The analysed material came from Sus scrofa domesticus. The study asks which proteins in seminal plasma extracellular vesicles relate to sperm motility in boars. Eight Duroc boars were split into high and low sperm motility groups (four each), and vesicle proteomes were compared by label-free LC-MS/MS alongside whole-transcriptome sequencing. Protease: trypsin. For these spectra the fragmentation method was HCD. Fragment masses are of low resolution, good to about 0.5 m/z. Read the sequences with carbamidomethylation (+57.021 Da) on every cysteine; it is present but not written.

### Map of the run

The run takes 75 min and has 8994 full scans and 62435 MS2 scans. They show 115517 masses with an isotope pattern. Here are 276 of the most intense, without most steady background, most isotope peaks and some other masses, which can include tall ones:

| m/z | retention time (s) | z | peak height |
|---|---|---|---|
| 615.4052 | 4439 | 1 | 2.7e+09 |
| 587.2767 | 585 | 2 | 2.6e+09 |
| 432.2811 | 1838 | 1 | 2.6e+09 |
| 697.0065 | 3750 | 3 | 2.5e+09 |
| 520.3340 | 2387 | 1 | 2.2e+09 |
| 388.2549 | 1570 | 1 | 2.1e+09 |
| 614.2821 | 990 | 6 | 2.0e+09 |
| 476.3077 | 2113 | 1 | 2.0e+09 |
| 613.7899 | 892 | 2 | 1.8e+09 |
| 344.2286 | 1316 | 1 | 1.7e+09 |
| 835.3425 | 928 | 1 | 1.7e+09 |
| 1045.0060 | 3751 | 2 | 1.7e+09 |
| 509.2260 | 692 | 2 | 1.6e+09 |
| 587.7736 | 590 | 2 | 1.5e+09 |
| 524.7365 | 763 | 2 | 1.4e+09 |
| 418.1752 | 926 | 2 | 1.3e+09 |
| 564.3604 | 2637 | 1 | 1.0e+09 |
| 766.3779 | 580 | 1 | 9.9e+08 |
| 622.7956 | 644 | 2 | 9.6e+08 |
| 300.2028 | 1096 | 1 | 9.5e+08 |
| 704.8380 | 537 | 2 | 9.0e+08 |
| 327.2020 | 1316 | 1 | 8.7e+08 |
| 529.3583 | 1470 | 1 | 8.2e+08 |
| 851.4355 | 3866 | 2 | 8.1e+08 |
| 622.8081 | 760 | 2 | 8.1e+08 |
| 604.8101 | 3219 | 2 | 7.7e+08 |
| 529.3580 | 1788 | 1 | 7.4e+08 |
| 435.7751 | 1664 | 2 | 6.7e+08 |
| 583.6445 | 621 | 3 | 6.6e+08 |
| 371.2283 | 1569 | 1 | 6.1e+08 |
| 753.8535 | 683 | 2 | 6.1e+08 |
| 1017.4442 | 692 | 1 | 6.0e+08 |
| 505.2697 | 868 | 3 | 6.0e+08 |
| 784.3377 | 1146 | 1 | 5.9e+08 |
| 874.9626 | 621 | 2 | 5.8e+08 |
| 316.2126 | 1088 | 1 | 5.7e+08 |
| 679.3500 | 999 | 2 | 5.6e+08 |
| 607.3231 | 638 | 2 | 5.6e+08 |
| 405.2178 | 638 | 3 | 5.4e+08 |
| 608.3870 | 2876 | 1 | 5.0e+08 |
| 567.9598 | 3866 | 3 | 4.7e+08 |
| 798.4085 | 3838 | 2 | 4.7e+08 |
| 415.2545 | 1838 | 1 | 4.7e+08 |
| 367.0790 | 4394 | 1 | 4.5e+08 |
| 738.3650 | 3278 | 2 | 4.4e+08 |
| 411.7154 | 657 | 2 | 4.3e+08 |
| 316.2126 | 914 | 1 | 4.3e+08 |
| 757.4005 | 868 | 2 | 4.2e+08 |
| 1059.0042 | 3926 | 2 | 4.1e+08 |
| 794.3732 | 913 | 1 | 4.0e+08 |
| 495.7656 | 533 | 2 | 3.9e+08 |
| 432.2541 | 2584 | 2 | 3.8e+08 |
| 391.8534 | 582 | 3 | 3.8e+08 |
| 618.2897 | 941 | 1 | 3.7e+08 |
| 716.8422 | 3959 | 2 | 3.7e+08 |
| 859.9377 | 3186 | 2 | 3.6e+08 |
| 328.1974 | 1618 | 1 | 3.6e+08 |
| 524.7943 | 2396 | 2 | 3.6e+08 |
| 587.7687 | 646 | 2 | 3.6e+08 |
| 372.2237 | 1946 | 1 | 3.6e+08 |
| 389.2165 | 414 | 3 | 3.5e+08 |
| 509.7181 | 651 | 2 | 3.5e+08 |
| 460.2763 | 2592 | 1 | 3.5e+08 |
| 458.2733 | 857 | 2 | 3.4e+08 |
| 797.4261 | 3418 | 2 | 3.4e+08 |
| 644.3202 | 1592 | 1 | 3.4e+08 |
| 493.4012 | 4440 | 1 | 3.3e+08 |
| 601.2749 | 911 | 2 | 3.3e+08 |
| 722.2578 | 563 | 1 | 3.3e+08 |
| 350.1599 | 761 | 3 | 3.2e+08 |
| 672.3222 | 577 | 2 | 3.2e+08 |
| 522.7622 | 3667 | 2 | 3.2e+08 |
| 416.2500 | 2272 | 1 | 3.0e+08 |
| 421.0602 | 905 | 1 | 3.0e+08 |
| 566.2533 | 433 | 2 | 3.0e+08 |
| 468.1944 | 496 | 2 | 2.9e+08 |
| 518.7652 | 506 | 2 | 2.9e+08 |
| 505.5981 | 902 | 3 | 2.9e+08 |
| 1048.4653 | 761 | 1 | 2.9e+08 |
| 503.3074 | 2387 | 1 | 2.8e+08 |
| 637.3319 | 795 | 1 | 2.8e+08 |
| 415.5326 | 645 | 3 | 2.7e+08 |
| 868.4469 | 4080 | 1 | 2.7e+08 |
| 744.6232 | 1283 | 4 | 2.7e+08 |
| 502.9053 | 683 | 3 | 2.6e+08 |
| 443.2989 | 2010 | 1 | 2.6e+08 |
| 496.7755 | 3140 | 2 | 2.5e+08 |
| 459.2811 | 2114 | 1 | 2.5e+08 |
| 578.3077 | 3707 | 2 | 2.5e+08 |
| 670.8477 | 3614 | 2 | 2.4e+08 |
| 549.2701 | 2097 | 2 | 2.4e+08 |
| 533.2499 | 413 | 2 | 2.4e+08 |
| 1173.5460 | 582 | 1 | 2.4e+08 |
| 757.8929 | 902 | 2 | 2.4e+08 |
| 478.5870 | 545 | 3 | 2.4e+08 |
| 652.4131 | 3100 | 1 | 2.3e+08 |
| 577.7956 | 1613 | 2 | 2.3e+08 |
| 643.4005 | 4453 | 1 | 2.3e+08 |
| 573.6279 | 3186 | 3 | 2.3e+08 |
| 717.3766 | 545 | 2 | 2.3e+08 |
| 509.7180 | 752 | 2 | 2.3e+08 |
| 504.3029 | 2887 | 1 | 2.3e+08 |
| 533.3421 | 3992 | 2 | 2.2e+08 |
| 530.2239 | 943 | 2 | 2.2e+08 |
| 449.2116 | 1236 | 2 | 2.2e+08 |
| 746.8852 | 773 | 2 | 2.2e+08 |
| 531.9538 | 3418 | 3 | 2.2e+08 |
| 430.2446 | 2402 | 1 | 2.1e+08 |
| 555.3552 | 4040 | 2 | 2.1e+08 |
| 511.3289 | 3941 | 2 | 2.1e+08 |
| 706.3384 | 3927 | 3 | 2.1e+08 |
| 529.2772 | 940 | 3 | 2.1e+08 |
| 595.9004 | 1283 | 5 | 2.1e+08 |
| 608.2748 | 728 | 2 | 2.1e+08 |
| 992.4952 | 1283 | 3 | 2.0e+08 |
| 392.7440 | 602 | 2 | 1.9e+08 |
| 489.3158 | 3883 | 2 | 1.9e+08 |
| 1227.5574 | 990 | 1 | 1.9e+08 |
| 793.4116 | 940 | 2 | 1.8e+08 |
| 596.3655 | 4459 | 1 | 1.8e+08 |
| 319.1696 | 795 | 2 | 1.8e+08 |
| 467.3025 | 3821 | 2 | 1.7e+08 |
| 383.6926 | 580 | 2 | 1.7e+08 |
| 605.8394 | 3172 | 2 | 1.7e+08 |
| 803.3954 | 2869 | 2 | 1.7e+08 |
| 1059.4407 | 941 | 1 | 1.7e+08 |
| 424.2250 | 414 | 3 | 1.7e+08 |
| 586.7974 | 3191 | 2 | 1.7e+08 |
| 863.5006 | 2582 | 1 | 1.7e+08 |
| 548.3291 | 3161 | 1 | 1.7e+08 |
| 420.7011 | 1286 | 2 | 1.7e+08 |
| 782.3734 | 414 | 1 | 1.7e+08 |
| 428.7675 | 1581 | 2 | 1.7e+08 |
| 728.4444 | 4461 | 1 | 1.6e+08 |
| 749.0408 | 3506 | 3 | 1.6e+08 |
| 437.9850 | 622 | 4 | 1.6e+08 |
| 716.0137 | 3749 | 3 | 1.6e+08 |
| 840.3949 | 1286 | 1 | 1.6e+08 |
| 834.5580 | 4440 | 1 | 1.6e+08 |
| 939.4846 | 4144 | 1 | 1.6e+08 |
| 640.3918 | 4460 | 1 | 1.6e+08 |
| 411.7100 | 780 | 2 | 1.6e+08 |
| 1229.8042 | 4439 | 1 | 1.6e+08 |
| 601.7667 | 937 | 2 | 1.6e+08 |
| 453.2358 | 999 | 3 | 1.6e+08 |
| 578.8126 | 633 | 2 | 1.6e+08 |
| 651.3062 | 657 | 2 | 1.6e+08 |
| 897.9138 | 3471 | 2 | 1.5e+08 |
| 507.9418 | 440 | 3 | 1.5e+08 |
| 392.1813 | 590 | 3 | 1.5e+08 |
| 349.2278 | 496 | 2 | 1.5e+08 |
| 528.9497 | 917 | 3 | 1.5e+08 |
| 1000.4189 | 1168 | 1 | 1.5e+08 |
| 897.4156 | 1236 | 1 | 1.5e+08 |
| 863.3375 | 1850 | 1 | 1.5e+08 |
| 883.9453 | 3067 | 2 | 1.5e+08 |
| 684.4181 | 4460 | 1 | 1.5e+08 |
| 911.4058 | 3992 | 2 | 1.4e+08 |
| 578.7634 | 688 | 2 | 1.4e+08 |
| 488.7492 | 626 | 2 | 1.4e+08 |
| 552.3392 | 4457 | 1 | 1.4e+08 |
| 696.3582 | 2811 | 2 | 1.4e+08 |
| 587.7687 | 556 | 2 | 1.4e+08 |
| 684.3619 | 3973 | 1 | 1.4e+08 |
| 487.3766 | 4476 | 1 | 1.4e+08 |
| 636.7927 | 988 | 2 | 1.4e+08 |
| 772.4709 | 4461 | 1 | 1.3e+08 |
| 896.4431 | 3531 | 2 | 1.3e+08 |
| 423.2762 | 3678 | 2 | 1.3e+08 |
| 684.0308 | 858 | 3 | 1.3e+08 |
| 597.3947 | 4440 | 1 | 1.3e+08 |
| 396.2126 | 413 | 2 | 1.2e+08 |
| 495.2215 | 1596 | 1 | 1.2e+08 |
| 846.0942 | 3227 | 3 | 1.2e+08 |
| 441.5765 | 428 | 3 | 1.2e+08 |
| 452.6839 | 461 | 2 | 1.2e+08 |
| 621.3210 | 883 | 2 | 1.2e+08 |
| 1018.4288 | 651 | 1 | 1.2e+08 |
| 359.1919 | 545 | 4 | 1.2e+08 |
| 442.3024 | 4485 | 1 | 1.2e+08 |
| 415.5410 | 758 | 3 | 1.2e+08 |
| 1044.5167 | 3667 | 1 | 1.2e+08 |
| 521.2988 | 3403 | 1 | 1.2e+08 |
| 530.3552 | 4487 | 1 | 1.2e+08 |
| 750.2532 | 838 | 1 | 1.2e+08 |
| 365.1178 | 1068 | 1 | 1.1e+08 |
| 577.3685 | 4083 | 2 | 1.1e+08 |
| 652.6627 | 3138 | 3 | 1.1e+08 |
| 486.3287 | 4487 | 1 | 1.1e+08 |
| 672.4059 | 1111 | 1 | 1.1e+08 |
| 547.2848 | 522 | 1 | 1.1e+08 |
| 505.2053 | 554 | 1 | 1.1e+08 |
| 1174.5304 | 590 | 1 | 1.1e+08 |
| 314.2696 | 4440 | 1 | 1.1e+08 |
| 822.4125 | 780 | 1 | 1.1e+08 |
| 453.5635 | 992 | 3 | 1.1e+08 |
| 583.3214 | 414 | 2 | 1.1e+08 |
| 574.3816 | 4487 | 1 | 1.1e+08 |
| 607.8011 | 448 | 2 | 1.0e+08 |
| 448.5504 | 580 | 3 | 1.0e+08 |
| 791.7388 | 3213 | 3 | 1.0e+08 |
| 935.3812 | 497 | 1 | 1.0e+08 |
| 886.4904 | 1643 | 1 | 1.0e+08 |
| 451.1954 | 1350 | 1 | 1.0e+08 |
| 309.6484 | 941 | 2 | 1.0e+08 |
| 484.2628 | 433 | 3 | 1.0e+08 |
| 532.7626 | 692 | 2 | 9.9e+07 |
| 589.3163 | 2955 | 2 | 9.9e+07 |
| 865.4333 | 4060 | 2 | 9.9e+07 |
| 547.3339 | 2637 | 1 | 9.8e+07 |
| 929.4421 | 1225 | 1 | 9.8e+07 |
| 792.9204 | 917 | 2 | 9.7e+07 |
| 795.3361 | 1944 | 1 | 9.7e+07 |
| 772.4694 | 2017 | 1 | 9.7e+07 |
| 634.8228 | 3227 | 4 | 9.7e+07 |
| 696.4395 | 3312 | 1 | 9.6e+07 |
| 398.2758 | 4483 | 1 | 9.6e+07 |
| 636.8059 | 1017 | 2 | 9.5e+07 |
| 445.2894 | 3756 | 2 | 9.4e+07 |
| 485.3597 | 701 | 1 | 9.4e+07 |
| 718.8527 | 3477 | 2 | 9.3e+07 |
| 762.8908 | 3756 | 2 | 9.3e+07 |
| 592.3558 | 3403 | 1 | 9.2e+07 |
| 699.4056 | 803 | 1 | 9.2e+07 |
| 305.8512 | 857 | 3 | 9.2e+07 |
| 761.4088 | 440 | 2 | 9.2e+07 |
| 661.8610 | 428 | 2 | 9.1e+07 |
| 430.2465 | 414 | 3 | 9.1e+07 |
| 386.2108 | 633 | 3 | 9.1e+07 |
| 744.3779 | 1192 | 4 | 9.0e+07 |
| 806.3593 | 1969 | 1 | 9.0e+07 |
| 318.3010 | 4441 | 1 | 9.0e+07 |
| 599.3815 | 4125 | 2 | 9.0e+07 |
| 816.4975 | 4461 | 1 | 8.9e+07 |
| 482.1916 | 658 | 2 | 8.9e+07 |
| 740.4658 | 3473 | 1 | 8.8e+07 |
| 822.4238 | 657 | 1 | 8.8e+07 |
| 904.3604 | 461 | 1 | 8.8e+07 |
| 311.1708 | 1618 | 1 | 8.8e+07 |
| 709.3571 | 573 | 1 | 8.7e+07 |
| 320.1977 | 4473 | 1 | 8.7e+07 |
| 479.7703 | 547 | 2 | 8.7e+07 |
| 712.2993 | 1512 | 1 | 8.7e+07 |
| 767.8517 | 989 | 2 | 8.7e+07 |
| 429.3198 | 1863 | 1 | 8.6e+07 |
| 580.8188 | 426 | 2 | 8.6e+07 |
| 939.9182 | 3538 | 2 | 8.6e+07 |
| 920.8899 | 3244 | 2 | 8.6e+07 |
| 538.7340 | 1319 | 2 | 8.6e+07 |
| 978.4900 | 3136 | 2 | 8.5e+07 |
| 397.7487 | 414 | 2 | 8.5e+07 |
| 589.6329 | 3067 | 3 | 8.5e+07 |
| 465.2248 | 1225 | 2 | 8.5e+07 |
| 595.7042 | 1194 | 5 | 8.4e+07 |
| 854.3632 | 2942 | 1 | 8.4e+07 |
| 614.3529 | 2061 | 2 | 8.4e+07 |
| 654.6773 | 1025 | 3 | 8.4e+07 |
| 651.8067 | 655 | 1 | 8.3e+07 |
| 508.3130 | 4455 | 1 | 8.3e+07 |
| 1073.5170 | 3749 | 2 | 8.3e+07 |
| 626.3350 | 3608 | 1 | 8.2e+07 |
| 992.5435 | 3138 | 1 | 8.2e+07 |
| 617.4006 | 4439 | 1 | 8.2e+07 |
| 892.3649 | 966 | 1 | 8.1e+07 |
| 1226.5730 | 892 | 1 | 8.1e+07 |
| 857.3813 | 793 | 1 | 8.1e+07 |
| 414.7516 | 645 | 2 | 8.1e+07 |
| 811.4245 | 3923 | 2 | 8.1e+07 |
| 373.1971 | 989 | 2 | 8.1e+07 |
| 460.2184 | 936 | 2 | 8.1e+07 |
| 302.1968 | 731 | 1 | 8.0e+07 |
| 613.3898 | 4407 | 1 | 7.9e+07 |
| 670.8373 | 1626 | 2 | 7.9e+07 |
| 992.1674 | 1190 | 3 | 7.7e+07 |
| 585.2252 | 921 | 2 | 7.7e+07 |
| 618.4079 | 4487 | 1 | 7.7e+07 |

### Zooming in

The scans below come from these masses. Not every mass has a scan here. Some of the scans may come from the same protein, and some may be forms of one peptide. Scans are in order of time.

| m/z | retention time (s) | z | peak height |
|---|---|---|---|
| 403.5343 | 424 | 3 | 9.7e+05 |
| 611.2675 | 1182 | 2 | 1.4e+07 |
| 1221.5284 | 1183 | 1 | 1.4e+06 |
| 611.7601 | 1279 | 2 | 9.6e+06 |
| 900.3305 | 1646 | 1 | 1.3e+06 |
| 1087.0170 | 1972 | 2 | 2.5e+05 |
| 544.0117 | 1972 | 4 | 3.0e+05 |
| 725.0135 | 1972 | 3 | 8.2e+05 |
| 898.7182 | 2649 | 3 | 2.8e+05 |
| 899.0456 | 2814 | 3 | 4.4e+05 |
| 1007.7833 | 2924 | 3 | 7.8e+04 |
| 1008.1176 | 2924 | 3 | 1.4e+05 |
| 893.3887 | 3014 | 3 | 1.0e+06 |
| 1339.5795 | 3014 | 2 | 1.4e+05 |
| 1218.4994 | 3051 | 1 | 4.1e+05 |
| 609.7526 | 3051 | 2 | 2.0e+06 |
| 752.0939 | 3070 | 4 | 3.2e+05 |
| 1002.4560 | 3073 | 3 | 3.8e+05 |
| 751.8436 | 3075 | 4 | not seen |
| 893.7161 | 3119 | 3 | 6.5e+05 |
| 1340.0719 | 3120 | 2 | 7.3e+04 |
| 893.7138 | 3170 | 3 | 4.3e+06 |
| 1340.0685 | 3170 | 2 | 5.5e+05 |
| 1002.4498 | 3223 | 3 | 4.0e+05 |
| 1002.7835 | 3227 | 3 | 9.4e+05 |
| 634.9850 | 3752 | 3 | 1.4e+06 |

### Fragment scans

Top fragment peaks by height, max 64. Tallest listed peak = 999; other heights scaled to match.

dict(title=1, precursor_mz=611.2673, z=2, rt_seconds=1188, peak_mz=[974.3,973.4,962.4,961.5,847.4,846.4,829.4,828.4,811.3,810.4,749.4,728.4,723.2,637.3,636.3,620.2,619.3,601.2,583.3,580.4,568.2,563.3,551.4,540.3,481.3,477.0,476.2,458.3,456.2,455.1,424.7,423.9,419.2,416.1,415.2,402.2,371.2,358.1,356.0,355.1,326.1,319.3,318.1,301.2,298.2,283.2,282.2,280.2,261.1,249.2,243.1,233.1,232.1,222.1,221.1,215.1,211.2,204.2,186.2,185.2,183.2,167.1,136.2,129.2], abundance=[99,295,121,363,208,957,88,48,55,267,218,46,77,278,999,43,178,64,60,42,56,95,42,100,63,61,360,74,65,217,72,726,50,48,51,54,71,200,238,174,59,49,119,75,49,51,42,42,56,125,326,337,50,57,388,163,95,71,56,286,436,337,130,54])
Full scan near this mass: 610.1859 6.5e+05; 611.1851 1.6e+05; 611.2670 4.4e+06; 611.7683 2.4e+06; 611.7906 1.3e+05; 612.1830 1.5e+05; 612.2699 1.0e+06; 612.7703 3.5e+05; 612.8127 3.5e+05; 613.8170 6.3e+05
Sequences that fit:
- EMDPICGTNGK | 99%
Source protein: Sperm-associated acrosin inhibitor (P26461)
What each peak is:
y6 636.3
y8 846.4
y8^2 423.9
y9 961.5
y5 476.2
a2 233.1
b2-H2O 243.1
y6 M+1 637.3
y7 749.4
b4-H2O 455.1
y8 M+1 847.4
b3-H2O 358.1
y6-NH3 619.3
y9 M+1 962.4
y3 318.1
y8-NH3 829.4
y3-NH3 301.2
y5-H2O 458.3
y2 204.2
y9^2 481.3
b5-H2O 568.2
b2 261.1
y4-NH3 402.2
y1-H2O 129.2
y4 419.2
y8-H2O 828.4
y6-NH3 M+1 620.2

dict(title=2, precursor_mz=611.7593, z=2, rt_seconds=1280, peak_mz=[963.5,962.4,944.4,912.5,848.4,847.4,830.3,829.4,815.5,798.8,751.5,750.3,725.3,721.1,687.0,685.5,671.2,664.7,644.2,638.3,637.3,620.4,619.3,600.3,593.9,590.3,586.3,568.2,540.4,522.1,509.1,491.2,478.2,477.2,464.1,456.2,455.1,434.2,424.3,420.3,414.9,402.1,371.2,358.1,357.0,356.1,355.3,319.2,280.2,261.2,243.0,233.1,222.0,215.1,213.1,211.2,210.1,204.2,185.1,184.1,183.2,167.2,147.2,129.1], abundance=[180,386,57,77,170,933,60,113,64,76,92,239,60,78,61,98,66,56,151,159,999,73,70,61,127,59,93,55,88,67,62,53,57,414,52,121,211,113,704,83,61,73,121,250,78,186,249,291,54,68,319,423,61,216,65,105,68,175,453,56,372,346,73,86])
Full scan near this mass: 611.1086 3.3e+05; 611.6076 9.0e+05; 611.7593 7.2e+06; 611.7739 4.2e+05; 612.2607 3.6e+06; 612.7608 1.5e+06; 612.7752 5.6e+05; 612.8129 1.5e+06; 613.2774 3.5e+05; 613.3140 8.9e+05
Compared with scan 1, this peptide measures about 0.98 Da heavier. Recurring here: that scan's b2, y2 and y8^2.
Sequences that fit:
- EMDPICGTN[Deamidated]GK | 98%
Source protein: Sperm-associated acrosin inhibitor (P26461)
What each peak is:
y6 637.3
y8 847.4
y8^2 424.3
a2 233.1
y5 477.2
y9 962.4
b2-H2O 243.0
y3 319.2
b3-H2O 358.1
y7 750.3
b4-H2O 455.1
y9 M+1 963.5
y2 204.2
y8 M+1 848.4
y6 M+1 638.3
y8-H2O 829.4
b5 586.3
y7 M+1 751.5
y1-H2O 129.1
y4 420.3
y4-H2O 402.1
y1 147.2
y6-H2O 619.3
b2 261.2
y8-H2O M+1 830.3
y5 M+1 478.2
y9-H2O 944.4
b5-H2O 568.2

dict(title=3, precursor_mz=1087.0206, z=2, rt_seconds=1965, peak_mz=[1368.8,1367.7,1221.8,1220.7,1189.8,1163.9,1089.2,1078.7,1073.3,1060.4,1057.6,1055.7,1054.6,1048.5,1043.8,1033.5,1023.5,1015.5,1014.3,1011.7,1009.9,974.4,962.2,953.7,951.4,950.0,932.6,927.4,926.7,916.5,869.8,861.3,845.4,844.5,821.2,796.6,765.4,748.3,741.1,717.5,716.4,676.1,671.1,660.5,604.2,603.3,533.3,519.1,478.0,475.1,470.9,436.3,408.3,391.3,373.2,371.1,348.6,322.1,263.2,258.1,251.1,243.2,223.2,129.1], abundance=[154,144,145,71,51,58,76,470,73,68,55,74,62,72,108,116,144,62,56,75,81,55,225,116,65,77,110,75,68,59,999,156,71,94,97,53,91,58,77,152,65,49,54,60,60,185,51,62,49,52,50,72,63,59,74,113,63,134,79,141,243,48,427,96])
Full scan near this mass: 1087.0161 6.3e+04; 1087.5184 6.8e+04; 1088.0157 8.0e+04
Sequences that fit:
- SYANPCIFCSEKLGRNEK | 99%
Source protein: Sperm-associated acrosin inhibitor (P26461)
What each peak is:
y14^2 869.8
a2 223.2
b2 251.1
y16^2 962.2
y5 603.3
y11 M+1 1368.8
y11 1367.7
y2-H2O 258.1
b3 322.1
y17^2 1043.8
y13^2 821.2
y1-H2O 129.1
y7 844.5
y12^2 741.1
y3-NH3 373.2
b4 436.3
y10 1220.7
y6 716.4
a4 408.3
y5 M+1 604.2
b5 533.3

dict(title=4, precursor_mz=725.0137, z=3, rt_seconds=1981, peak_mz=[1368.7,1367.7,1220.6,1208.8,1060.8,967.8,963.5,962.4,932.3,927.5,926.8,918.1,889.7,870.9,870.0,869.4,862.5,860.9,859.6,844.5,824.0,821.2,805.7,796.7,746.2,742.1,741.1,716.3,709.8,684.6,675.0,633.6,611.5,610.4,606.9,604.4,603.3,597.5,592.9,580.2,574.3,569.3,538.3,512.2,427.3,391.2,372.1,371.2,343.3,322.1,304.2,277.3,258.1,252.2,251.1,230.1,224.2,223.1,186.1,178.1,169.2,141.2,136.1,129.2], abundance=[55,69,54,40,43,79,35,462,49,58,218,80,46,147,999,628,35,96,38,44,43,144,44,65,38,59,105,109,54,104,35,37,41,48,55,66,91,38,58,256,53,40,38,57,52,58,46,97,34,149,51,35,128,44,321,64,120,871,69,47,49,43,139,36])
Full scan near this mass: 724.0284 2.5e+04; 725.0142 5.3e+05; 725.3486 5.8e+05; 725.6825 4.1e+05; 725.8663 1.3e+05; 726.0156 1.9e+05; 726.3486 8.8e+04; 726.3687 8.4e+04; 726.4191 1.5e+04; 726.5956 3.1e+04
The same neutral mass as scan 3, at another charge and at about the same time. Recurring here: that scan's y6, y7, y10, y11, y12^2, y13^2, y14^2 and y16^2.
Sequences that fit:
- SYANPCIFCSEKLGRNEK | 99%
Source protein: Sperm-associated acrosin inhibitor (P26461)
What each peak is:
a2 223.1
y14^2 869.4
y16^2 962.4
b2 251.1
y14^3 580.2
y15^2 926.8
b3 322.1
y13^2 821.2
Imm-Y 136.1
y2-H2O 258.1
y6 716.3
y12^2 741.1
y11^2 684.6
y14-NH3^2 or y14-H2O^2 860.9
y5 603.3
y11 1367.7
y11 M+1 1368.7
y10 1220.6
b3-H2O 304.2
y7 844.5
y1-H2O 129.2

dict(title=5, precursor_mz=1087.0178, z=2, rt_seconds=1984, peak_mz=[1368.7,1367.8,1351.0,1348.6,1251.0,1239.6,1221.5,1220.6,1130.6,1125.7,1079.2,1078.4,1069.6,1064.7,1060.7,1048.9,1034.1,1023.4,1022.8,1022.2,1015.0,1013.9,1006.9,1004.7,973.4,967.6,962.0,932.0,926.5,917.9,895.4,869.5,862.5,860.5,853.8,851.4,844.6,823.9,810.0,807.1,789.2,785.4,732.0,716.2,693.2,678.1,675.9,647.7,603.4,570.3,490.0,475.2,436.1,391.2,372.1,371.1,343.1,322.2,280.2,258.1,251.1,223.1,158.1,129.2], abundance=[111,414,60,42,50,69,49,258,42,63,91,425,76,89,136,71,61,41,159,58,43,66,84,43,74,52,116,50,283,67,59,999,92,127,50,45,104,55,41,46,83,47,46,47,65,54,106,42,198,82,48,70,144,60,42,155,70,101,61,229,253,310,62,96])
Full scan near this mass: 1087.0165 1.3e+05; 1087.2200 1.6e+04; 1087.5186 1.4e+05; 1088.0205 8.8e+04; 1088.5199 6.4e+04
The same neutral mass as scan 4, in a different charge state and at about the same time. The peaks in common include scan 4's b3, y5, y7, y10, y11, y14^2, y15^2 and y16^2.
Sequences that fit:
- SYANPCIFCSEKLGRNEK | 99%
Source protein: Sperm-associated acrosin inhibitor (P26461)
What each peak is:
y14^2 869.5
parent-H2O^2 1078.4
y11 1367.8
a2 223.1
y15^2 926.5
y10 1220.6
b2 251.1
y2-H2O 258.1
y5 603.4
b4 436.1
y9 1060.7
y14-H2O^2 860.5
y16^2 962.0
y11 M+1 1368.7
y7 844.6
b3 322.2
y1-H2O 129.2
b6 693.2
y10 M+1 1221.5

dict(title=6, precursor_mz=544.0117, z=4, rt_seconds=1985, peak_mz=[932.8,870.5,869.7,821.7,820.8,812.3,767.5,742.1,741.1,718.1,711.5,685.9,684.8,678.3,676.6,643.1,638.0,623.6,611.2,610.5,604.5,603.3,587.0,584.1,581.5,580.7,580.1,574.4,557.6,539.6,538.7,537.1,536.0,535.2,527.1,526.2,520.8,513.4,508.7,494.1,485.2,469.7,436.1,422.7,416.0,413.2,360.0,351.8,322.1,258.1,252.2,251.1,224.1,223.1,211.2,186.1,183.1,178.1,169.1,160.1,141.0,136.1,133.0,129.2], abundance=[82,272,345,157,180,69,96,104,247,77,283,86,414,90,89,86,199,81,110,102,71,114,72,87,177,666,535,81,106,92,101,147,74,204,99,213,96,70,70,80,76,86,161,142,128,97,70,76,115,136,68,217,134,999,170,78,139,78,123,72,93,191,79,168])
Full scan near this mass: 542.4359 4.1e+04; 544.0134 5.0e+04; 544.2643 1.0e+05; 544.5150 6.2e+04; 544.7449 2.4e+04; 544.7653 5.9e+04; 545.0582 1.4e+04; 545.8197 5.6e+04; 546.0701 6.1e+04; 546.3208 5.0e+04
Same neutral mass as scan 4, at another charge and at about the same time. Recurring here: scan 4's b2, b3, y5, y11^2, y12^2, y13^2, y14^2 and y14^3.
Sequences that fit:
- SYANPCIFCSEKLGRNEK | 99%
Source protein: Sperm-associated acrosin inhibitor (P26461)
What each peak is:
a2 223.1
y14^3 580.1
y11^2 684.8
y14^2 869.7
y12^2 741.1
b2 251.1
Imm-Y 136.1
y13^2 820.8
y1-H2O 129.2
b4 436.1
y7^2 422.7
b3 322.1
y5 603.3
y10^2 611.2
b9^2 557.6

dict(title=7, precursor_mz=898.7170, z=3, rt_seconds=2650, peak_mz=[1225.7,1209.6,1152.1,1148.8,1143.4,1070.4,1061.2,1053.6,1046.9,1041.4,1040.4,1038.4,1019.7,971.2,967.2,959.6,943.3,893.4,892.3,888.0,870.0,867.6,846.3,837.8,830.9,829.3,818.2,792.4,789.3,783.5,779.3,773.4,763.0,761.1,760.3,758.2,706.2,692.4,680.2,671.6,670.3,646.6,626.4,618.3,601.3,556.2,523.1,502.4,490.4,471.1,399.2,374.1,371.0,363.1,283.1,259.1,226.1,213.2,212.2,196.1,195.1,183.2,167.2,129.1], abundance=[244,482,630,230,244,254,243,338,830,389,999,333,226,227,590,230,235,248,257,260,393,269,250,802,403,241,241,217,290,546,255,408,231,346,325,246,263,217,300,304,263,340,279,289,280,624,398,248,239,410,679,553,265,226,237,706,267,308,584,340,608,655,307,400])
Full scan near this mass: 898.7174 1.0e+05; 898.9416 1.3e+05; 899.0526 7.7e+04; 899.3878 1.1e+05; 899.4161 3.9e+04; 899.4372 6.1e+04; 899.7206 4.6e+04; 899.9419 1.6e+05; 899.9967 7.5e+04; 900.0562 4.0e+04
Sequences that fit:
- EM[Oxidation]DPICGTNGKSYANPCIFCSEK | 99%
Source protein: Sperm-associated acrosin inhibitor (P26461)
What each peak is:
y8 1040.4
y18^2 1046.9
b2-H2O or y2-NH3 259.1
y20^2 1152.1
y17^2 967.2
b3-H2O 374.1
y6 783.5
y21^2 1209.6
b4-H2O 471.1
y14^2 830.9
y1-H2O 129.1
y4 523.1
y8 M+1 1041.4
b11-H2O^2 601.3
b16-H2O^2 867.6
y5 670.3
y15^2 888.0
a8 892.3
y10 1225.7
y7 943.3
y3 363.1

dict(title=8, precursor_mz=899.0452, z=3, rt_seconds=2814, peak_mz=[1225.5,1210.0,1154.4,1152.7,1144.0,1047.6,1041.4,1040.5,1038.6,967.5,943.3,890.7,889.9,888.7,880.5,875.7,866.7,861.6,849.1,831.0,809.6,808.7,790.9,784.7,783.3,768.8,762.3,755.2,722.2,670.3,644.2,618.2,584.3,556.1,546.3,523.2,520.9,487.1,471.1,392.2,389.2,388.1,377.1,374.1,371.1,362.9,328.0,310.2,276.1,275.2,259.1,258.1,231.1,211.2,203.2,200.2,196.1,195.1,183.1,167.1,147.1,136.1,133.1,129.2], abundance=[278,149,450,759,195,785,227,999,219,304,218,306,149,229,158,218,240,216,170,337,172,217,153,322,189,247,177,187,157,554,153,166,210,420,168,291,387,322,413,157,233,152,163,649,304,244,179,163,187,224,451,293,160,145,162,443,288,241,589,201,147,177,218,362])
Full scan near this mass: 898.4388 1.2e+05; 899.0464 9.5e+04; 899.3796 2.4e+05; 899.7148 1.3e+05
Relative to scan 7, this peptide measures about 0.98 Da heavier. Recurring here: that scan's y5, y6, y7, y8, y10, y14^2, y17^2 and y21^2.
Sequences that fit:
- EM[Oxidation]DPICGTN[Deamidated]GKSYANPCIFCSEK | 95%
Source protein: Sperm-associated acrosin inhibitor (P26461)
What each peak is:
y8 1040.5
y18^2 1047.6
y20^2 1152.7
b3-H2O 374.1
y5 670.3
b2-H2O or y2-NH3 259.1
y9 1154.4
b4-H2O 471.1
y8^2 520.9
y1-H2O 129.2
y14^2 831.0
y17^2 967.5
y2-H2O 258.1
y4 523.2
y10 1225.5
y20^3 768.8
y3 362.9
y15^2 888.7
y8 M+1 1041.4
y18-H2O^2 1038.6
y7 943.3
b5-H2O 584.3
y6 783.3
Imm-Y 136.1
b6 762.3
b3 or y6^2 392.2
y21^2 1210.0
y1 147.1

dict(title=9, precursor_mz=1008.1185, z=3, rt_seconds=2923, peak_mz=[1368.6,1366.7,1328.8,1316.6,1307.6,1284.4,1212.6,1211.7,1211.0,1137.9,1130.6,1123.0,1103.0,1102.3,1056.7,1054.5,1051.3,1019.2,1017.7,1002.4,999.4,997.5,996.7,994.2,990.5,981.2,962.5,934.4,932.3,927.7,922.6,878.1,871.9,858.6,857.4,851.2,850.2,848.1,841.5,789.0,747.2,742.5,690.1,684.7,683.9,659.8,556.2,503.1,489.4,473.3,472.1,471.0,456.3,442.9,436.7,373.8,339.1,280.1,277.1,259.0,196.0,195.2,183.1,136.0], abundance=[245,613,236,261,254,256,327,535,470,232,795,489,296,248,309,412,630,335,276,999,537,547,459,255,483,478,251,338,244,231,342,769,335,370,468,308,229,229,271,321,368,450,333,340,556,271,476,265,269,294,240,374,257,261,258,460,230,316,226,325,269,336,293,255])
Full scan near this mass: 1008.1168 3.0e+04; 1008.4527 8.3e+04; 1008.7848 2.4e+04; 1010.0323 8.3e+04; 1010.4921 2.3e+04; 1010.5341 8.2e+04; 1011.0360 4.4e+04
Sequences that fit:
- EM[Oxidation]DPICGTN[Deamidated]GKSYANPCIFCSEKLGR selected as M+1 | 70%
- EM[Oxidation]DPICGTNGKSYAN[Deamidated]PCIFCSEKLGR selected as M+1 | 20%
Source protein: Sperm-associated acrosin inhibitor (P26461)
What each peak is (top candidate):
y20^2 1130.6
y18^2 1051.3
y11 1366.7
y11^2 683.9
y21^2 or b21^2 1211.0
y8 996.7
y4 473.3
y4-NH3 456.3
y17^2 994.2
Imm-Y 136.0
b12 1307.6
y19^2 1102.3
b2 277.1

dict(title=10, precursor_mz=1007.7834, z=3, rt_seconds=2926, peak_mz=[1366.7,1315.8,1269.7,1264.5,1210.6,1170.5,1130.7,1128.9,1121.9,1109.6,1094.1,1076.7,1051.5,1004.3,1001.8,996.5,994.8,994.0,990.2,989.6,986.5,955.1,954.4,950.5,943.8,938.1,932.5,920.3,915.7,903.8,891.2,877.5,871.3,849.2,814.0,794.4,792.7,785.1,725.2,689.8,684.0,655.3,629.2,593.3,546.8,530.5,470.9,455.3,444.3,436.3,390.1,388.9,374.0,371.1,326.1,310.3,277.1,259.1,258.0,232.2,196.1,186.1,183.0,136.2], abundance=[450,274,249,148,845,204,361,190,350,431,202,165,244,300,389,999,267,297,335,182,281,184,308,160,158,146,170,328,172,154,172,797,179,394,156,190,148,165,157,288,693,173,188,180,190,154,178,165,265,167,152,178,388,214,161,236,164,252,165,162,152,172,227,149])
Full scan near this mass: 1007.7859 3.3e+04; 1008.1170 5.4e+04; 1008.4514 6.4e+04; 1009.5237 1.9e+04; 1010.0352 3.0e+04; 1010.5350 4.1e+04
Against scan 8, this peptide measures about 326.21 Da heavier. Shifted by that mass: that scan's y4 to 849.2 (y7 here), y5 to 996.5 (y8 here), y6 to 1109.6 (y9 here), y7 to 1269.7 (y10 here), y8 to 1366.7 (y11 here).
Sequences that fit:
- EM[Oxidation]DPICGTN[Deamidated]GKSYANPCIFCSEKLGR | 85%
- EM[Oxidation]DPICGTNGKSYAN[Deamidated]PCIFCSEKLGR | 5%
Positional isomers that this scan does not fully resolve.
Source protein: Sperm-associated acrosin inhibitor (P26461)
What each peak is (top candidate):
y8 996.5
y21^2 or b21^2 1210.6
y11^2 684.0
y11 1366.7
y9 1109.6
y7 849.2
parent-H2O^3 1001.8
y20^2 1130.7
b8 920.3
y17^2 994.0
y23^2 1315.8
b2-H2O 259.1
y10 1269.7
y18^2 1051.5
y4-H2O 455.3
b2 277.1
y2 232.2
Imm-Y 136.2

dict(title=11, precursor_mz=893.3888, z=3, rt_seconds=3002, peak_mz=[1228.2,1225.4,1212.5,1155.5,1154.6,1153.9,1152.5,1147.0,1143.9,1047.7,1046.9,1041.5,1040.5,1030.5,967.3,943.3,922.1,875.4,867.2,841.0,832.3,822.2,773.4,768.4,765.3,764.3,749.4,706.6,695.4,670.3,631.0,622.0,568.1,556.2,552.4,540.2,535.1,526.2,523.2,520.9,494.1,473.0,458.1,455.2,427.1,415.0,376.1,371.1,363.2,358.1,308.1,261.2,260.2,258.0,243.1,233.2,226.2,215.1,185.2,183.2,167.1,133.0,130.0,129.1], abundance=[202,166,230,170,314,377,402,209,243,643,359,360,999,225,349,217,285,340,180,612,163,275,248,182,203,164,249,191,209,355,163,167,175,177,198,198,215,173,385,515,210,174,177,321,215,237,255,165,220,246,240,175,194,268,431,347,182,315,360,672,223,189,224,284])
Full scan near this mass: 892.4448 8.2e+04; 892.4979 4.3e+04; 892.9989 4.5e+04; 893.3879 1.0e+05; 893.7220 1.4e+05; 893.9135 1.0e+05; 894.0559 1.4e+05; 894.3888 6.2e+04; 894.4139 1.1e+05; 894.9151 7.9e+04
Against scan 7, the neutral mass is about 15.98 Da lighter. Recurring here: that scan's y3, y4, y5, y7, y8, y10, y17^2 and y18^2.
Sequences that fit:
- EMDPICGTNGKSYANPCIFCSEK | 99%
Source protein: Sperm-associated acrosin inhibitor (P26461)
What each peak is:
y8 1040.5
y8^2 520.9
b2-H2O 243.1
y4 523.2
y8 M+1 1041.5
y18^2 1046.9
y5 670.3
y17^2 967.3
a2 233.2
b4-H2O 455.2
y9 1154.6
y1-H2O 129.1
b3 376.1
b3-H2O 358.1
y3 363.2
y7 943.3
y20^3 768.4
b4 473.0
y9 M+1 1155.5
y10 1225.4

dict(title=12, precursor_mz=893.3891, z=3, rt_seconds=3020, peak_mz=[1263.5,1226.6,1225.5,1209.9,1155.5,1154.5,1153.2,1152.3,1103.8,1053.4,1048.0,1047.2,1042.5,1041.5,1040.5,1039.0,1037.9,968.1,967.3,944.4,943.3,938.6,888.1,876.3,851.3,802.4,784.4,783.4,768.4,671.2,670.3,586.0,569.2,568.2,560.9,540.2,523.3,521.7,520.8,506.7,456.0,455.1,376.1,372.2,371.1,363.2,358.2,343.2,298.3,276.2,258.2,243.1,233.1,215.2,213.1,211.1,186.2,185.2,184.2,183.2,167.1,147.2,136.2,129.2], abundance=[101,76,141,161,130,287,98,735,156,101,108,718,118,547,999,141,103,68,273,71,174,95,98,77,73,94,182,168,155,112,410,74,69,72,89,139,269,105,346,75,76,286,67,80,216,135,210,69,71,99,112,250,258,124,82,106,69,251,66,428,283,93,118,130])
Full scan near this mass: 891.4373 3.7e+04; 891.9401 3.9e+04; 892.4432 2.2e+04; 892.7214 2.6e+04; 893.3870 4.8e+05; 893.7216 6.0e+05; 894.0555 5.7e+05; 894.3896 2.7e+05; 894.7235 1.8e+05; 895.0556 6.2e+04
Same precursor as scan 11 and at about the same time. The peaks in common include that scan's y7, y8, y8^2, y9, y10, y17^2, y18^2 and y20^3.
Sequences that fit:
- EMDPICGTNGKSYANPCIFCSEK | 99%
Source protein: Sperm-associated acrosin inhibitor (P26461)
What each peak is:
y8 1040.5
y20^2 1152.3
y18^2 1047.2
y8 M+1 1041.5
y5 670.3
y8^2 520.8
y9 1154.5
b4-H2O 455.1
y17^2 967.3
y4 523.3
a2 233.1
b2-H2O 243.1
y7 943.3
y6 783.4
y21^2 1209.9
y19^2 1103.8
y20^3 768.4
y10 1225.5
y3 363.2
y1-H2O 129.2
y9 M+1 1155.5
Imm-Y 136.2
y2-H2O 258.2
y5 M+1 671.2
y18-H2O^2 1037.9
y2 276.2
y15^2 888.1
y16^2 938.6
y13^2 802.4
y1 147.2
a8 876.3
y10 M+1 1226.6
b4-H2O M+1 456.0
b5-H2O 568.2
y7 M+1 944.4
b3 376.1

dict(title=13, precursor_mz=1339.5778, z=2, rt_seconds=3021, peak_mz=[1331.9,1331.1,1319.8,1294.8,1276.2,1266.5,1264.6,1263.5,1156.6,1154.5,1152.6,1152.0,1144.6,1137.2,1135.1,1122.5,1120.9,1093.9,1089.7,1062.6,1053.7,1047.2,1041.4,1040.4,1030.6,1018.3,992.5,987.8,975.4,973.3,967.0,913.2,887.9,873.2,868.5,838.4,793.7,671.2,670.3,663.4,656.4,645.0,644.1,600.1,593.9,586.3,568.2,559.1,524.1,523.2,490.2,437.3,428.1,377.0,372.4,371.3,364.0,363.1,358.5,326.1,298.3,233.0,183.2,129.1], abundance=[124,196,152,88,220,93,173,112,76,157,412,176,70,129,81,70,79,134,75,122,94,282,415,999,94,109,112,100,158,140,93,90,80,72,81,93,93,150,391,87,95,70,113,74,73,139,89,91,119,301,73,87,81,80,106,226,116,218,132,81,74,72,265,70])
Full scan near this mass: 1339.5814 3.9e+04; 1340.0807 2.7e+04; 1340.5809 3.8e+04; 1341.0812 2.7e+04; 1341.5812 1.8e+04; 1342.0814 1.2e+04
The same neutral mass as scan 11, at another charge and at about the same time. The peaks in common include scan 11's y3, y4, y5, y8, y9 and y17^2.
Sequences that fit:
- EMDPICGTNGKSYANPCIFCSEK | 99%
Source protein: Sperm-associated acrosin inhibitor (P26461)
What each peak is:
y8 1040.4
y8 M+1 1041.4
y5 670.3
y4 523.2
y3 363.1
y20^2 1152.0
y9 1154.5
y5 M+1 671.2
b5 586.3
y4 M+1 524.1
b9 1018.3
y17^2 967.0
b5-H2O 568.2
b16^2 868.5
y15^2 887.9
a2 233.0
y1-H2O 129.1

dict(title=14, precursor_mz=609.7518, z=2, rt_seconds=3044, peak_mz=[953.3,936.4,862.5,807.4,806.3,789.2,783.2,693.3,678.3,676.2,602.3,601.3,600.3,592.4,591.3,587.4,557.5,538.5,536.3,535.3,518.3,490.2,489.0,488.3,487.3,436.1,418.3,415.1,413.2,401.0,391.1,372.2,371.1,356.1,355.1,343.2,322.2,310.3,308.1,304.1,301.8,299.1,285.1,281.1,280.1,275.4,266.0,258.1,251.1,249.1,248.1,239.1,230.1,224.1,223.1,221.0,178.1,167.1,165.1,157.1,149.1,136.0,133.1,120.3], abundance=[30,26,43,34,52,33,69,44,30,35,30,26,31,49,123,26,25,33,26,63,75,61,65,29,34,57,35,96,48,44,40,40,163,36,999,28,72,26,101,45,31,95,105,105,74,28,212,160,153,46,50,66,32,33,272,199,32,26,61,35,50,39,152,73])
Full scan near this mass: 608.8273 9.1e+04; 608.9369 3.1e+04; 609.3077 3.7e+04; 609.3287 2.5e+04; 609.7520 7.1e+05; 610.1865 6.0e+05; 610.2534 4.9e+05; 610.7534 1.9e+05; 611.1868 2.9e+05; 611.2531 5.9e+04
Against scan 6, the neutral mass is about 954.53 Da lighter. Shared peaks include that scan's b2, b3 and b4.
Sequences that fit:
- SYANPCIFCS | 99%
Source protein: Sperm-associated acrosin inhibitor (P26461)
What each peak is:
a2 223.1
y2 266.0
b2 251.1
b3 322.2
y6 783.2
b4 436.1
b7 806.3
y2-H2O 248.1
y3 413.2
b3-H2O 304.1
b6 693.3
Imm-Y 136.0
b6-NH3 676.2
b7 M+1 807.4
b7-NH3 789.2
b8 953.3
b8-NH3 936.4

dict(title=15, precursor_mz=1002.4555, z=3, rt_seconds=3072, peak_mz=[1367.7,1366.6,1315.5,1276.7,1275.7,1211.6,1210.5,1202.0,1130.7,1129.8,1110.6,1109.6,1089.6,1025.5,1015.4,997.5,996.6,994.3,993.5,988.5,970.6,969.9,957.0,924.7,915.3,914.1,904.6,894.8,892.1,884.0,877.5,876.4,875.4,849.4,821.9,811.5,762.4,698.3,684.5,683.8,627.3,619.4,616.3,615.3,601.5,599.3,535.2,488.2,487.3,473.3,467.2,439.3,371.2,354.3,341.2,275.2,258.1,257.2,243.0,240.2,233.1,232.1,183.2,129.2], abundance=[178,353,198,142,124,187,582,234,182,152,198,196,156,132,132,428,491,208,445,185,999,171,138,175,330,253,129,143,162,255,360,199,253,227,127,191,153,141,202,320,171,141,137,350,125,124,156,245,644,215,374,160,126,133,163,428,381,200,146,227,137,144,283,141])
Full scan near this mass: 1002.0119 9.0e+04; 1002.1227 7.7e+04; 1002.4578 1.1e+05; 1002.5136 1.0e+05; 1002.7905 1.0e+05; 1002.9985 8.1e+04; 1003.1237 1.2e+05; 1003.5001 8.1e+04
Sequences that fit:
- EMDPICGTNGKSYANPCIFCSEKLGR selected as M+1 | 40%
- EMDPICGTN[Deamidated]GKSYANPCIFCSEKLGR | 40%
- EMDPICGTNGKSYAN[Deamidated]PCIFCSEKLGR | 20%
A deamidated peptide is hard to tell from a heavier isotope of the unmodified one.
Source protein: Sperm-associated acrosin inhibitor (P26461)
What each peak is (top candidate):
y21^2 1210.5
y23^3 877.5
y11 1366.6
y24^3 915.3
y11^2 683.8
b21^2 1202.0
y7 849.4
y4 473.3
y23^2 1315.5
y9 1109.6
y11 M+1 1367.7
b2-H2O 243.0
y2 232.1

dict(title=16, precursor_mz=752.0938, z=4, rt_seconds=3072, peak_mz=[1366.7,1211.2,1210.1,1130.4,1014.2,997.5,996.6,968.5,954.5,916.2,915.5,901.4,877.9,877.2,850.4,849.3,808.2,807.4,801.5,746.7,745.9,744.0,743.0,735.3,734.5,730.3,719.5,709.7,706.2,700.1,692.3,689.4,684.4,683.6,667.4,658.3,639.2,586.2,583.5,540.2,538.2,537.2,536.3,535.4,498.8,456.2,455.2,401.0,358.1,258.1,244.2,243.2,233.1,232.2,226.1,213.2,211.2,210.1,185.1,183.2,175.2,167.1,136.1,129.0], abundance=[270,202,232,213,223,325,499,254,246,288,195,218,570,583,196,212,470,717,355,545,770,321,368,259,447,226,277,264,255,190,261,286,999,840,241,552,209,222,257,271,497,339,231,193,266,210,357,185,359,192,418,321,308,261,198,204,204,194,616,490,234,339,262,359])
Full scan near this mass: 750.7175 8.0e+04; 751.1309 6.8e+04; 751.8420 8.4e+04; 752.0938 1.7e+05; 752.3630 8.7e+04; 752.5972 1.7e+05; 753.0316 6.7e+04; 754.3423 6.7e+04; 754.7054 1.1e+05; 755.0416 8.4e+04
Sequences that fit:
- EMDPICGTNGKSYANPCIFCSEKLGR selected as M+1 | 85%
Source protein: Sperm-associated acrosin inhibitor (P26461)
What each peak is:
y21^3 807.4
y23^3 877.2
y8 996.6
b3-H2O 358.1
y8 M+1 997.5
b2-H2O 243.2
a2 233.1
y6 689.4
y11 1366.7
y8^2 498.8
Imm-Y 136.1
y2 232.2
y1 175.2
y21^2 1210.1
b5 586.2
y15^2 901.4
y20^2 1130.4
y7 849.3
y24^3 915.5

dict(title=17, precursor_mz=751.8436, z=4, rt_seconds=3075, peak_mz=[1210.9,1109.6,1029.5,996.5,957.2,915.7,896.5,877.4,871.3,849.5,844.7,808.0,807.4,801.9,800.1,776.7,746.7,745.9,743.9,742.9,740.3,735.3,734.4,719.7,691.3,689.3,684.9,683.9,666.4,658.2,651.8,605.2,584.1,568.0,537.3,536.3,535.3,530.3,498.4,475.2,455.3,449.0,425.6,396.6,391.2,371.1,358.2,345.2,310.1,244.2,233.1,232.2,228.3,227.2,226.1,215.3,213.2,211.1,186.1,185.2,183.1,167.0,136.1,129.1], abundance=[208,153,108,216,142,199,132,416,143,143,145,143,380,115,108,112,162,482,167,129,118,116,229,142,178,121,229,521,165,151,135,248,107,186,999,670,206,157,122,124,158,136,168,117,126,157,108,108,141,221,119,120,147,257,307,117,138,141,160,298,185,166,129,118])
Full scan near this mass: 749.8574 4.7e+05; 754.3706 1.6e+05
Against scan 12, this peptide measures about 326.20 Da heavier. Moved by the same mass, divided by the ion's charge: that scan's y3 to 689.3 (y6 here), y4 to 849.5 (y7 here), y5 to 996.5 (y8 here), y6 to 1109.6 (y9 here), y8^2 to 683.9 (y11^2 here).
Sequences that fit:
- EMDPICGTNGKSYANPCIFCSEKLGR | 99%
Source protein: Sperm-associated acrosin inhibitor (P26461)
What each peak is:
y11^2 683.9
y23^3 877.4
y21^3 807.4
y8 996.5
y24^3 915.7
y4-H2O or b4-H2O 455.3
y9 1109.6
y7 849.5
Imm-Y 136.1
y6 689.3
y2 232.2
y13^2 776.7
y3 345.2
b3-H2O 358.2

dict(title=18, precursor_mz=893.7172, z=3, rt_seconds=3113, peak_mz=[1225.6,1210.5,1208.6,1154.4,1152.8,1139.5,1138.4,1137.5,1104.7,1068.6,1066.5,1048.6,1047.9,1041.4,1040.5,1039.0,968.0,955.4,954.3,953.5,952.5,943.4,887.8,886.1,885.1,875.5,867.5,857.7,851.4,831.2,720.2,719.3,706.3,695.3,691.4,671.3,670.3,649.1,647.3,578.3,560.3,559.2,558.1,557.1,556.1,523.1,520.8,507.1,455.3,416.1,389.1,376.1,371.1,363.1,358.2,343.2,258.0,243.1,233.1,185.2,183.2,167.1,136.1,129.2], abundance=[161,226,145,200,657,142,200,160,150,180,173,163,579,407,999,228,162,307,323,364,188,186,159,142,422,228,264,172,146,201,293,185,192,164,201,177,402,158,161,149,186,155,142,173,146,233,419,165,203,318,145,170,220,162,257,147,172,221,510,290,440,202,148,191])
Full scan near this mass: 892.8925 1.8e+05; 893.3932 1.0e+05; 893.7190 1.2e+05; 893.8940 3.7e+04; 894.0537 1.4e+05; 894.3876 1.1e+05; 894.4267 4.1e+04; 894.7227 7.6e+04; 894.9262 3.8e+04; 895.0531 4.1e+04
Compared with scan 12, this peptide measures about 0.98 Da heavier. Shared peaks include that scan's y4, y5, y7, y8, y8^2, y9, y10 and y20^2.
Sequences that fit:
- EMDPICGTN[Deamidated]GKSYANPCIFCSEK | 75%
- EMDPICGTNGKSYANPCIFCSEK selected as M+1 | 5%
Source protein: Sperm-associated acrosin inhibitor (P26461), if the peptide is right
What each peak is (top candidate):
y8 1040.5
y20^2 1152.8
y18^2 1047.9
a2 233.1
y8^2 520.8
y8 M+1 1041.4
y5 670.3
b3-H2O 358.2
y4 523.1
b2-H2O 243.1
y14^2 831.2
y9 1154.4
y7 943.4
y5 M+1 671.3
b3 376.1
y3 363.1
y10 1225.6
y9-NH3 1137.5
parent-H2O^3 887.8
Imm-Y 136.1

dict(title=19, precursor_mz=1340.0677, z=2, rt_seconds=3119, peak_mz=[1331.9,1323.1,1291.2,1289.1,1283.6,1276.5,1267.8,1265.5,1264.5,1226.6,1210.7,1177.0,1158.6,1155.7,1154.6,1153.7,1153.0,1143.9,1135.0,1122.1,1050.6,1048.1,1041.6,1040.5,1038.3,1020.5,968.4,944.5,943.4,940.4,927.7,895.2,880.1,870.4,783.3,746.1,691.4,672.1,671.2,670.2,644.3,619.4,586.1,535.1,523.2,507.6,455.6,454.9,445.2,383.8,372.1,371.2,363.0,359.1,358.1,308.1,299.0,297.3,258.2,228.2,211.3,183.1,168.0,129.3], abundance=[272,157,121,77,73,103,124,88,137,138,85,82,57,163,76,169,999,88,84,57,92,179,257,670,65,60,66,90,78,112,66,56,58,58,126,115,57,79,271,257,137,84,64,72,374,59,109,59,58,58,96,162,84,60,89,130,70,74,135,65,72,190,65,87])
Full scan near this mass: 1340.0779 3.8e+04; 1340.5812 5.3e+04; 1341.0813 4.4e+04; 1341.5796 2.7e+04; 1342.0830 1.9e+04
Against scan 12, the neutral mass is about 0.98 Da heavier. Shared peaks include that scan's y3, y4, y5, y6, y7 and y8.
Sequences that fit:
- EMDPICGTNGKSYAN[Deamidated]PCIFCSEK | 50%
- EMDPICGTN[Deamidated]GKSYANPCIFCSEK | 35%
Positional isomers that this scan does not fully resolve.
Source protein: Sperm-associated acrosin inhibitor (P26461)
What each peak is (top candidate):
y20^2 1153.0
y8 1040.5
y4 523.2
y5 670.2
y8 M+1 1041.6
y9 1155.7
y10 1226.6
y2-H2O 258.2
y6 783.3
b6 746.1
b3-H2O 358.1
y3 363.0
y7 943.4
b5 586.1
a4 445.2

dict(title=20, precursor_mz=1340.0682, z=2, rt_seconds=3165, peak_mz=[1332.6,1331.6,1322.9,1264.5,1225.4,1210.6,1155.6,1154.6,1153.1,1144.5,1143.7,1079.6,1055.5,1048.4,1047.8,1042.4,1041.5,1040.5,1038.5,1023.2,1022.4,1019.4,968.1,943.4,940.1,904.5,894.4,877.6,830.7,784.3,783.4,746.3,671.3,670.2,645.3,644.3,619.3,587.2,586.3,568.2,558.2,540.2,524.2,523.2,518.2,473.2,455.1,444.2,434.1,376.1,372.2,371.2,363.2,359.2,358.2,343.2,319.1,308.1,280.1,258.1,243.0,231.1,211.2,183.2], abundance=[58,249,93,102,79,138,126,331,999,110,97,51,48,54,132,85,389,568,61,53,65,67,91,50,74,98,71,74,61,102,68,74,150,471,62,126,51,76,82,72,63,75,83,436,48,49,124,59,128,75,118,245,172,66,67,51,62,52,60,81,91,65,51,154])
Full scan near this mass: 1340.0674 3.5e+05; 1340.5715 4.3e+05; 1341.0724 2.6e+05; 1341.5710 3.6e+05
Compared with scan 12, this peptide measures about 0.98 Da heavier. Shared peaks include scan 12's y3, y4, y5, y6, y7, y8, y9 and y10.
Sequences that fit:
- EMDPICGTN[Deamidated]GKSYANPCIFCSEK | 90%
Source protein: Sperm-associated acrosin inhibitor (P26461)
What each peak is:
y8 1040.5
y5 670.2
y4 523.2
y8 M+1 1041.5
y9 1154.6
y3 363.2
y5 M+1 671.3
y9 M+1 1155.6
b4-H2O 455.1
b8 904.5
y20-H2O^2 1143.7
b2-H2O 243.0
y4 M+1 524.2
b5 586.3
y2-H2O 258.1
y10 1225.4
b3 376.1
b6 746.3
b5-H2O 568.2
y6 783.4
b9 1019.4
b3-H2O 358.2
y8-H2O 1022.4
a5 558.2
a10 1048.4
y7 943.4
b4 473.2

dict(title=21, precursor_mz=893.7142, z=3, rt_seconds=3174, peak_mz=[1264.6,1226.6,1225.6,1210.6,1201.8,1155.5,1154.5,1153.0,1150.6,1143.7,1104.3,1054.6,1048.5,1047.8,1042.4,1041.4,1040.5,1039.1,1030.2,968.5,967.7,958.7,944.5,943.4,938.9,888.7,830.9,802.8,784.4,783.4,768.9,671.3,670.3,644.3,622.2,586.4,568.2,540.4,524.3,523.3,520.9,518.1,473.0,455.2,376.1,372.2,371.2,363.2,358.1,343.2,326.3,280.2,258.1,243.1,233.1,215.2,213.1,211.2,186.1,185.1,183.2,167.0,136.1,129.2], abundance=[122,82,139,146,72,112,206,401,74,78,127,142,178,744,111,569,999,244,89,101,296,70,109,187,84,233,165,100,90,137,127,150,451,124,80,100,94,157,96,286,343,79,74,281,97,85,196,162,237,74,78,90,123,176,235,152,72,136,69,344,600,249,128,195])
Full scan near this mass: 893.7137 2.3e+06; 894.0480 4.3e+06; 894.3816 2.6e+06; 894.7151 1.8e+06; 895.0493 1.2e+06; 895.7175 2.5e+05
The same neutral mass as scan 20, in a different charge state and at about the same time. Shared peaks include scan 20's y3, y4, y5, y6, y7, y8, y9 and y10.
Sequences that fit:
- EMDPICGTN[Deamidated]GKSYANPCIFCSEK | 90%
Source protein: Sperm-associated acrosin inhibitor (P26461)
What each peak is:
y8 1040.5
y18^2 1047.8
y8 M+1 1041.4
y5 670.3
y8^2 520.9
y17^2 967.7
y4 523.3
b4-H2O 455.2
b3-H2O 358.1
a2 233.1
y15^2 888.7
y9 1154.5
y1-H2O 129.2
y7 943.4
b2-H2O 243.1
y14^2 830.9
y3 363.2
y5 M+1 671.3
y10 1225.6
y6 783.4
Imm-Y 136.1
y20^3 768.9
y19^2 1104.3
y2-H2O 258.1
y9 M+1 1155.5
y7 M+1 944.5
b5 586.4
y13^2 802.8
b3 376.1
y4 M+1 524.3
b5-H2O 568.2
y6 M+1 784.4
y16^2 938.9
y10 M+1 1226.6
y20-H2O^2 1143.7
b4 473.0
y17-H2O^2 958.7

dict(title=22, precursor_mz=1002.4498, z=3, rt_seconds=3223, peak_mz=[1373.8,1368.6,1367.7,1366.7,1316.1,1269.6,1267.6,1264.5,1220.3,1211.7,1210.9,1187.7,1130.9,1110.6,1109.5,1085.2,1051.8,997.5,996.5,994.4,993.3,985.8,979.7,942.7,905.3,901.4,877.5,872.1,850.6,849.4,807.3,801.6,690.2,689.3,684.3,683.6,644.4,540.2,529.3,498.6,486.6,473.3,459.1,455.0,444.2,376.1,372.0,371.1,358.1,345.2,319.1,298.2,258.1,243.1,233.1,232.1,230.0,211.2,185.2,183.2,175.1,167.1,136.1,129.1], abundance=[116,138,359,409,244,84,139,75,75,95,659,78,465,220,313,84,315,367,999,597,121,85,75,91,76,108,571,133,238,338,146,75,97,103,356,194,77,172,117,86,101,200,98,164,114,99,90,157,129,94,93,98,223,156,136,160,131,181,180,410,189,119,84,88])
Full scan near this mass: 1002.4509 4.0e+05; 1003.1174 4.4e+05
Relative to scan 17, this peptide measures about 0.98 Da heavier. Shared peaks include that scan's y2, y6, y7, y8, y9, y11^2 and y23^3.
Sequences that fit:
- EMDPICGTN[Deamidated]GKSYANPCIFCSEKLGR | 70%
- EMDPICGTNGKSYAN[Deamidated]PCIFCSEKLGR | 10%
Positional isomers that this scan does not fully resolve.
Source protein: Sperm-associated acrosin inhibitor (P26461), if the peptide is right
What each peak is (top candidate):
y8 996.5
y21^2 1210.9
y17^2 994.4
y23^3 877.5
y20^2 1130.9
y11 1366.7
y8 M+1 997.5
y11 M+1 1367.7
y11^2 684.3
y7 849.4
y18^2 1051.8
y9 1109.5
y23^2 1316.1
y7 M+1 850.6
y9 M+1 1110.6
y4 473.3
y1 175.1
y2 232.1
b2-H2O 243.1
b3-H2O 358.1
y15^2 901.4
y6 689.3
b3 376.1
y3 or y6^2 345.2
y10 1269.6
Imm-Y 136.1
y16^3 644.4
y8-NH3 979.7

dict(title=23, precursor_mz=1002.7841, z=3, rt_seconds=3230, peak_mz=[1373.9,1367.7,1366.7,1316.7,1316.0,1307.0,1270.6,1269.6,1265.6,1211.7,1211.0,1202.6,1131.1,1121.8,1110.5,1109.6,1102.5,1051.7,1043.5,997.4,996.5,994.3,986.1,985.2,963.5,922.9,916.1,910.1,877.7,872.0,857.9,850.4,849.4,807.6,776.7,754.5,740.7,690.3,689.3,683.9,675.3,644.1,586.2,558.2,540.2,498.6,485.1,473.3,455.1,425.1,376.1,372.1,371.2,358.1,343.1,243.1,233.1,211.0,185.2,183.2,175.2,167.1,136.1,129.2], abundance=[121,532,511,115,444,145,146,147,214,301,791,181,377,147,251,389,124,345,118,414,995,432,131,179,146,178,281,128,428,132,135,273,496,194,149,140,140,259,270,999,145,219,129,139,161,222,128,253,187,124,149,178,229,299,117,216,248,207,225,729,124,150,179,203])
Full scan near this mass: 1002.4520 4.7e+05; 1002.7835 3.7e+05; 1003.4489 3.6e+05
Sequences that fit:
- EMDPICGTN[Deamidated]GKSYANPCIFCSEKLGR selected as M+1 | 85%
Source protein: Sperm-associated acrosin inhibitor (P26461)
What each peak is:
y11^2 683.9
y8 996.5
y21^2 1211.0
y11 M+1 1367.7
y11 1366.7
y7 849.4
y23^2 1316.0
y17^2 994.3
y23^3 877.7
y8 M+1 997.4
y9 1109.6
y18^2 1051.7
b3-H2O 358.1
y24^3 916.1
y7 M+1 850.4
y6 689.3
y4 473.3
y9 M+1 1110.5
a2 233.1
y16^3 644.1
b2-H2O 243.1
y21^3 807.6
b4-H2O 455.1
b21^2 1202.6
Imm-Y 136.1
y13^2 776.7
b3 376.1
y10 1269.6
y10 M+1 1270.6
y14^2 857.9
b5 586.2
y1 175.2
y19^2 1102.5

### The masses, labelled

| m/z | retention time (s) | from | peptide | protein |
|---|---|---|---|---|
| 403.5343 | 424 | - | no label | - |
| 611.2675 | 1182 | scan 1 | EMDPICGTNGK | Sperm-associated acrosin inhibitor (P26461) |
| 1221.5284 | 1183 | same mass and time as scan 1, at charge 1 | EMDPICGTNGK | Sperm-associated acrosin inhibitor (P26461) |
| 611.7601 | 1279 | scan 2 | EMDPICGTN[Deamidated]GK | Sperm-associated acrosin inhibitor (P26461) |
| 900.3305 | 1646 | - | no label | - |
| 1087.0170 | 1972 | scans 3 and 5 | SYANPCIFCSEKLGRNEK | Sperm-associated acrosin inhibitor (P26461) |
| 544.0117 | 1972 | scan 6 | SYANPCIFCSEKLGRNEK | Sperm-associated acrosin inhibitor (P26461) |
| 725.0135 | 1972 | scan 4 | SYANPCIFCSEKLGRNEK | Sperm-associated acrosin inhibitor (P26461) |
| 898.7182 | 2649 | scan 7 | EM[Oxidation]DPICGTNGKSYANPCIFCSEK | Sperm-associated acrosin inhibitor (P26461) |
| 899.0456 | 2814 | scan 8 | EM[Oxidation]DPICGTN[Deamidated]GKSYANPCIFCSEK | Sperm-associated acrosin inhibitor (P26461) |
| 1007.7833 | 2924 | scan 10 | EM[Oxidation]DPICGTN[Deamidated]GKSYANPCIFCSEKLGR (site uncertain) | Sperm-associated acrosin inhibitor (P26461) |
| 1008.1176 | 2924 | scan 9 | EM[Oxidation]DPICGTN[Deamidated]GKSYANPCIFCSEKLGR selected as M+1 (uncertain) | Sperm-associated acrosin inhibitor (P26461) |
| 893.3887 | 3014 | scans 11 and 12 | EMDPICGTNGKSYANPCIFCSEK | Sperm-associated acrosin inhibitor (P26461) |
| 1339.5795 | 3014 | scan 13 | EMDPICGTNGKSYANPCIFCSEK | Sperm-associated acrosin inhibitor (P26461) |
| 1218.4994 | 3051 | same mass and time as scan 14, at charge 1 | SYANPCIFCS | Sperm-associated acrosin inhibitor (P26461) |
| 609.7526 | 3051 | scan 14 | SYANPCIFCS | Sperm-associated acrosin inhibitor (P26461) |
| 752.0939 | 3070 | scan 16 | EMDPICGTNGKSYANPCIFCSEKLGR selected as M+1 | Sperm-associated acrosin inhibitor (P26461) |
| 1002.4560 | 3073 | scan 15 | EMDPICGTNGKSYANPCIFCSEKLGR selected as M+1 (uncertain) | Sperm-associated acrosin inhibitor (P26461) |
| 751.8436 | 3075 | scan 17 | EMDPICGTNGKSYANPCIFCSEKLGR | Sperm-associated acrosin inhibitor (P26461) |
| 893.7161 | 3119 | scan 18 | EMDPICGTN[Deamidated]GKSYANPCIFCSEK (uncertain) | Sperm-associated acrosin inhibitor (P26461), if the peptide is right |
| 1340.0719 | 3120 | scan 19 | EMDPICGTNGKSYAN[Deamidated]PCIFCSEK (site uncertain) | Sperm-associated acrosin inhibitor (P26461) |
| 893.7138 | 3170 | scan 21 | EMDPICGTN[Deamidated]GKSYANPCIFCSEK | Sperm-associated acrosin inhibitor (P26461) |
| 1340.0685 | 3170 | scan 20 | EMDPICGTN[Deamidated]GKSYANPCIFCSEK | Sperm-associated acrosin inhibitor (P26461) |
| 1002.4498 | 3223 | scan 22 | EMDPICGTN[Deamidated]GKSYANPCIFCSEKLGR (uncertain) | Sperm-associated acrosin inhibitor (P26461), if the peptide is right |
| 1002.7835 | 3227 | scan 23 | EMDPICGTN[Deamidated]GKSYANPCIFCSEKLGR selected as M+1 | Sperm-associated acrosin inhibitor (P26461) |
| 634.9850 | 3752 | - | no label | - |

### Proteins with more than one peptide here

- Scans 1, 2, 3, 4, 5, 6, 7, 8, 9, 10, 11, 12, 13, 14, 15, 16, 17, 19, 20, 21 and 23: 5 peptides of Sperm-associated acrosin inhibitor (P26461). These scans cover residues 51-79 of its 97 residues. Scans 18 and 22 may belong here too.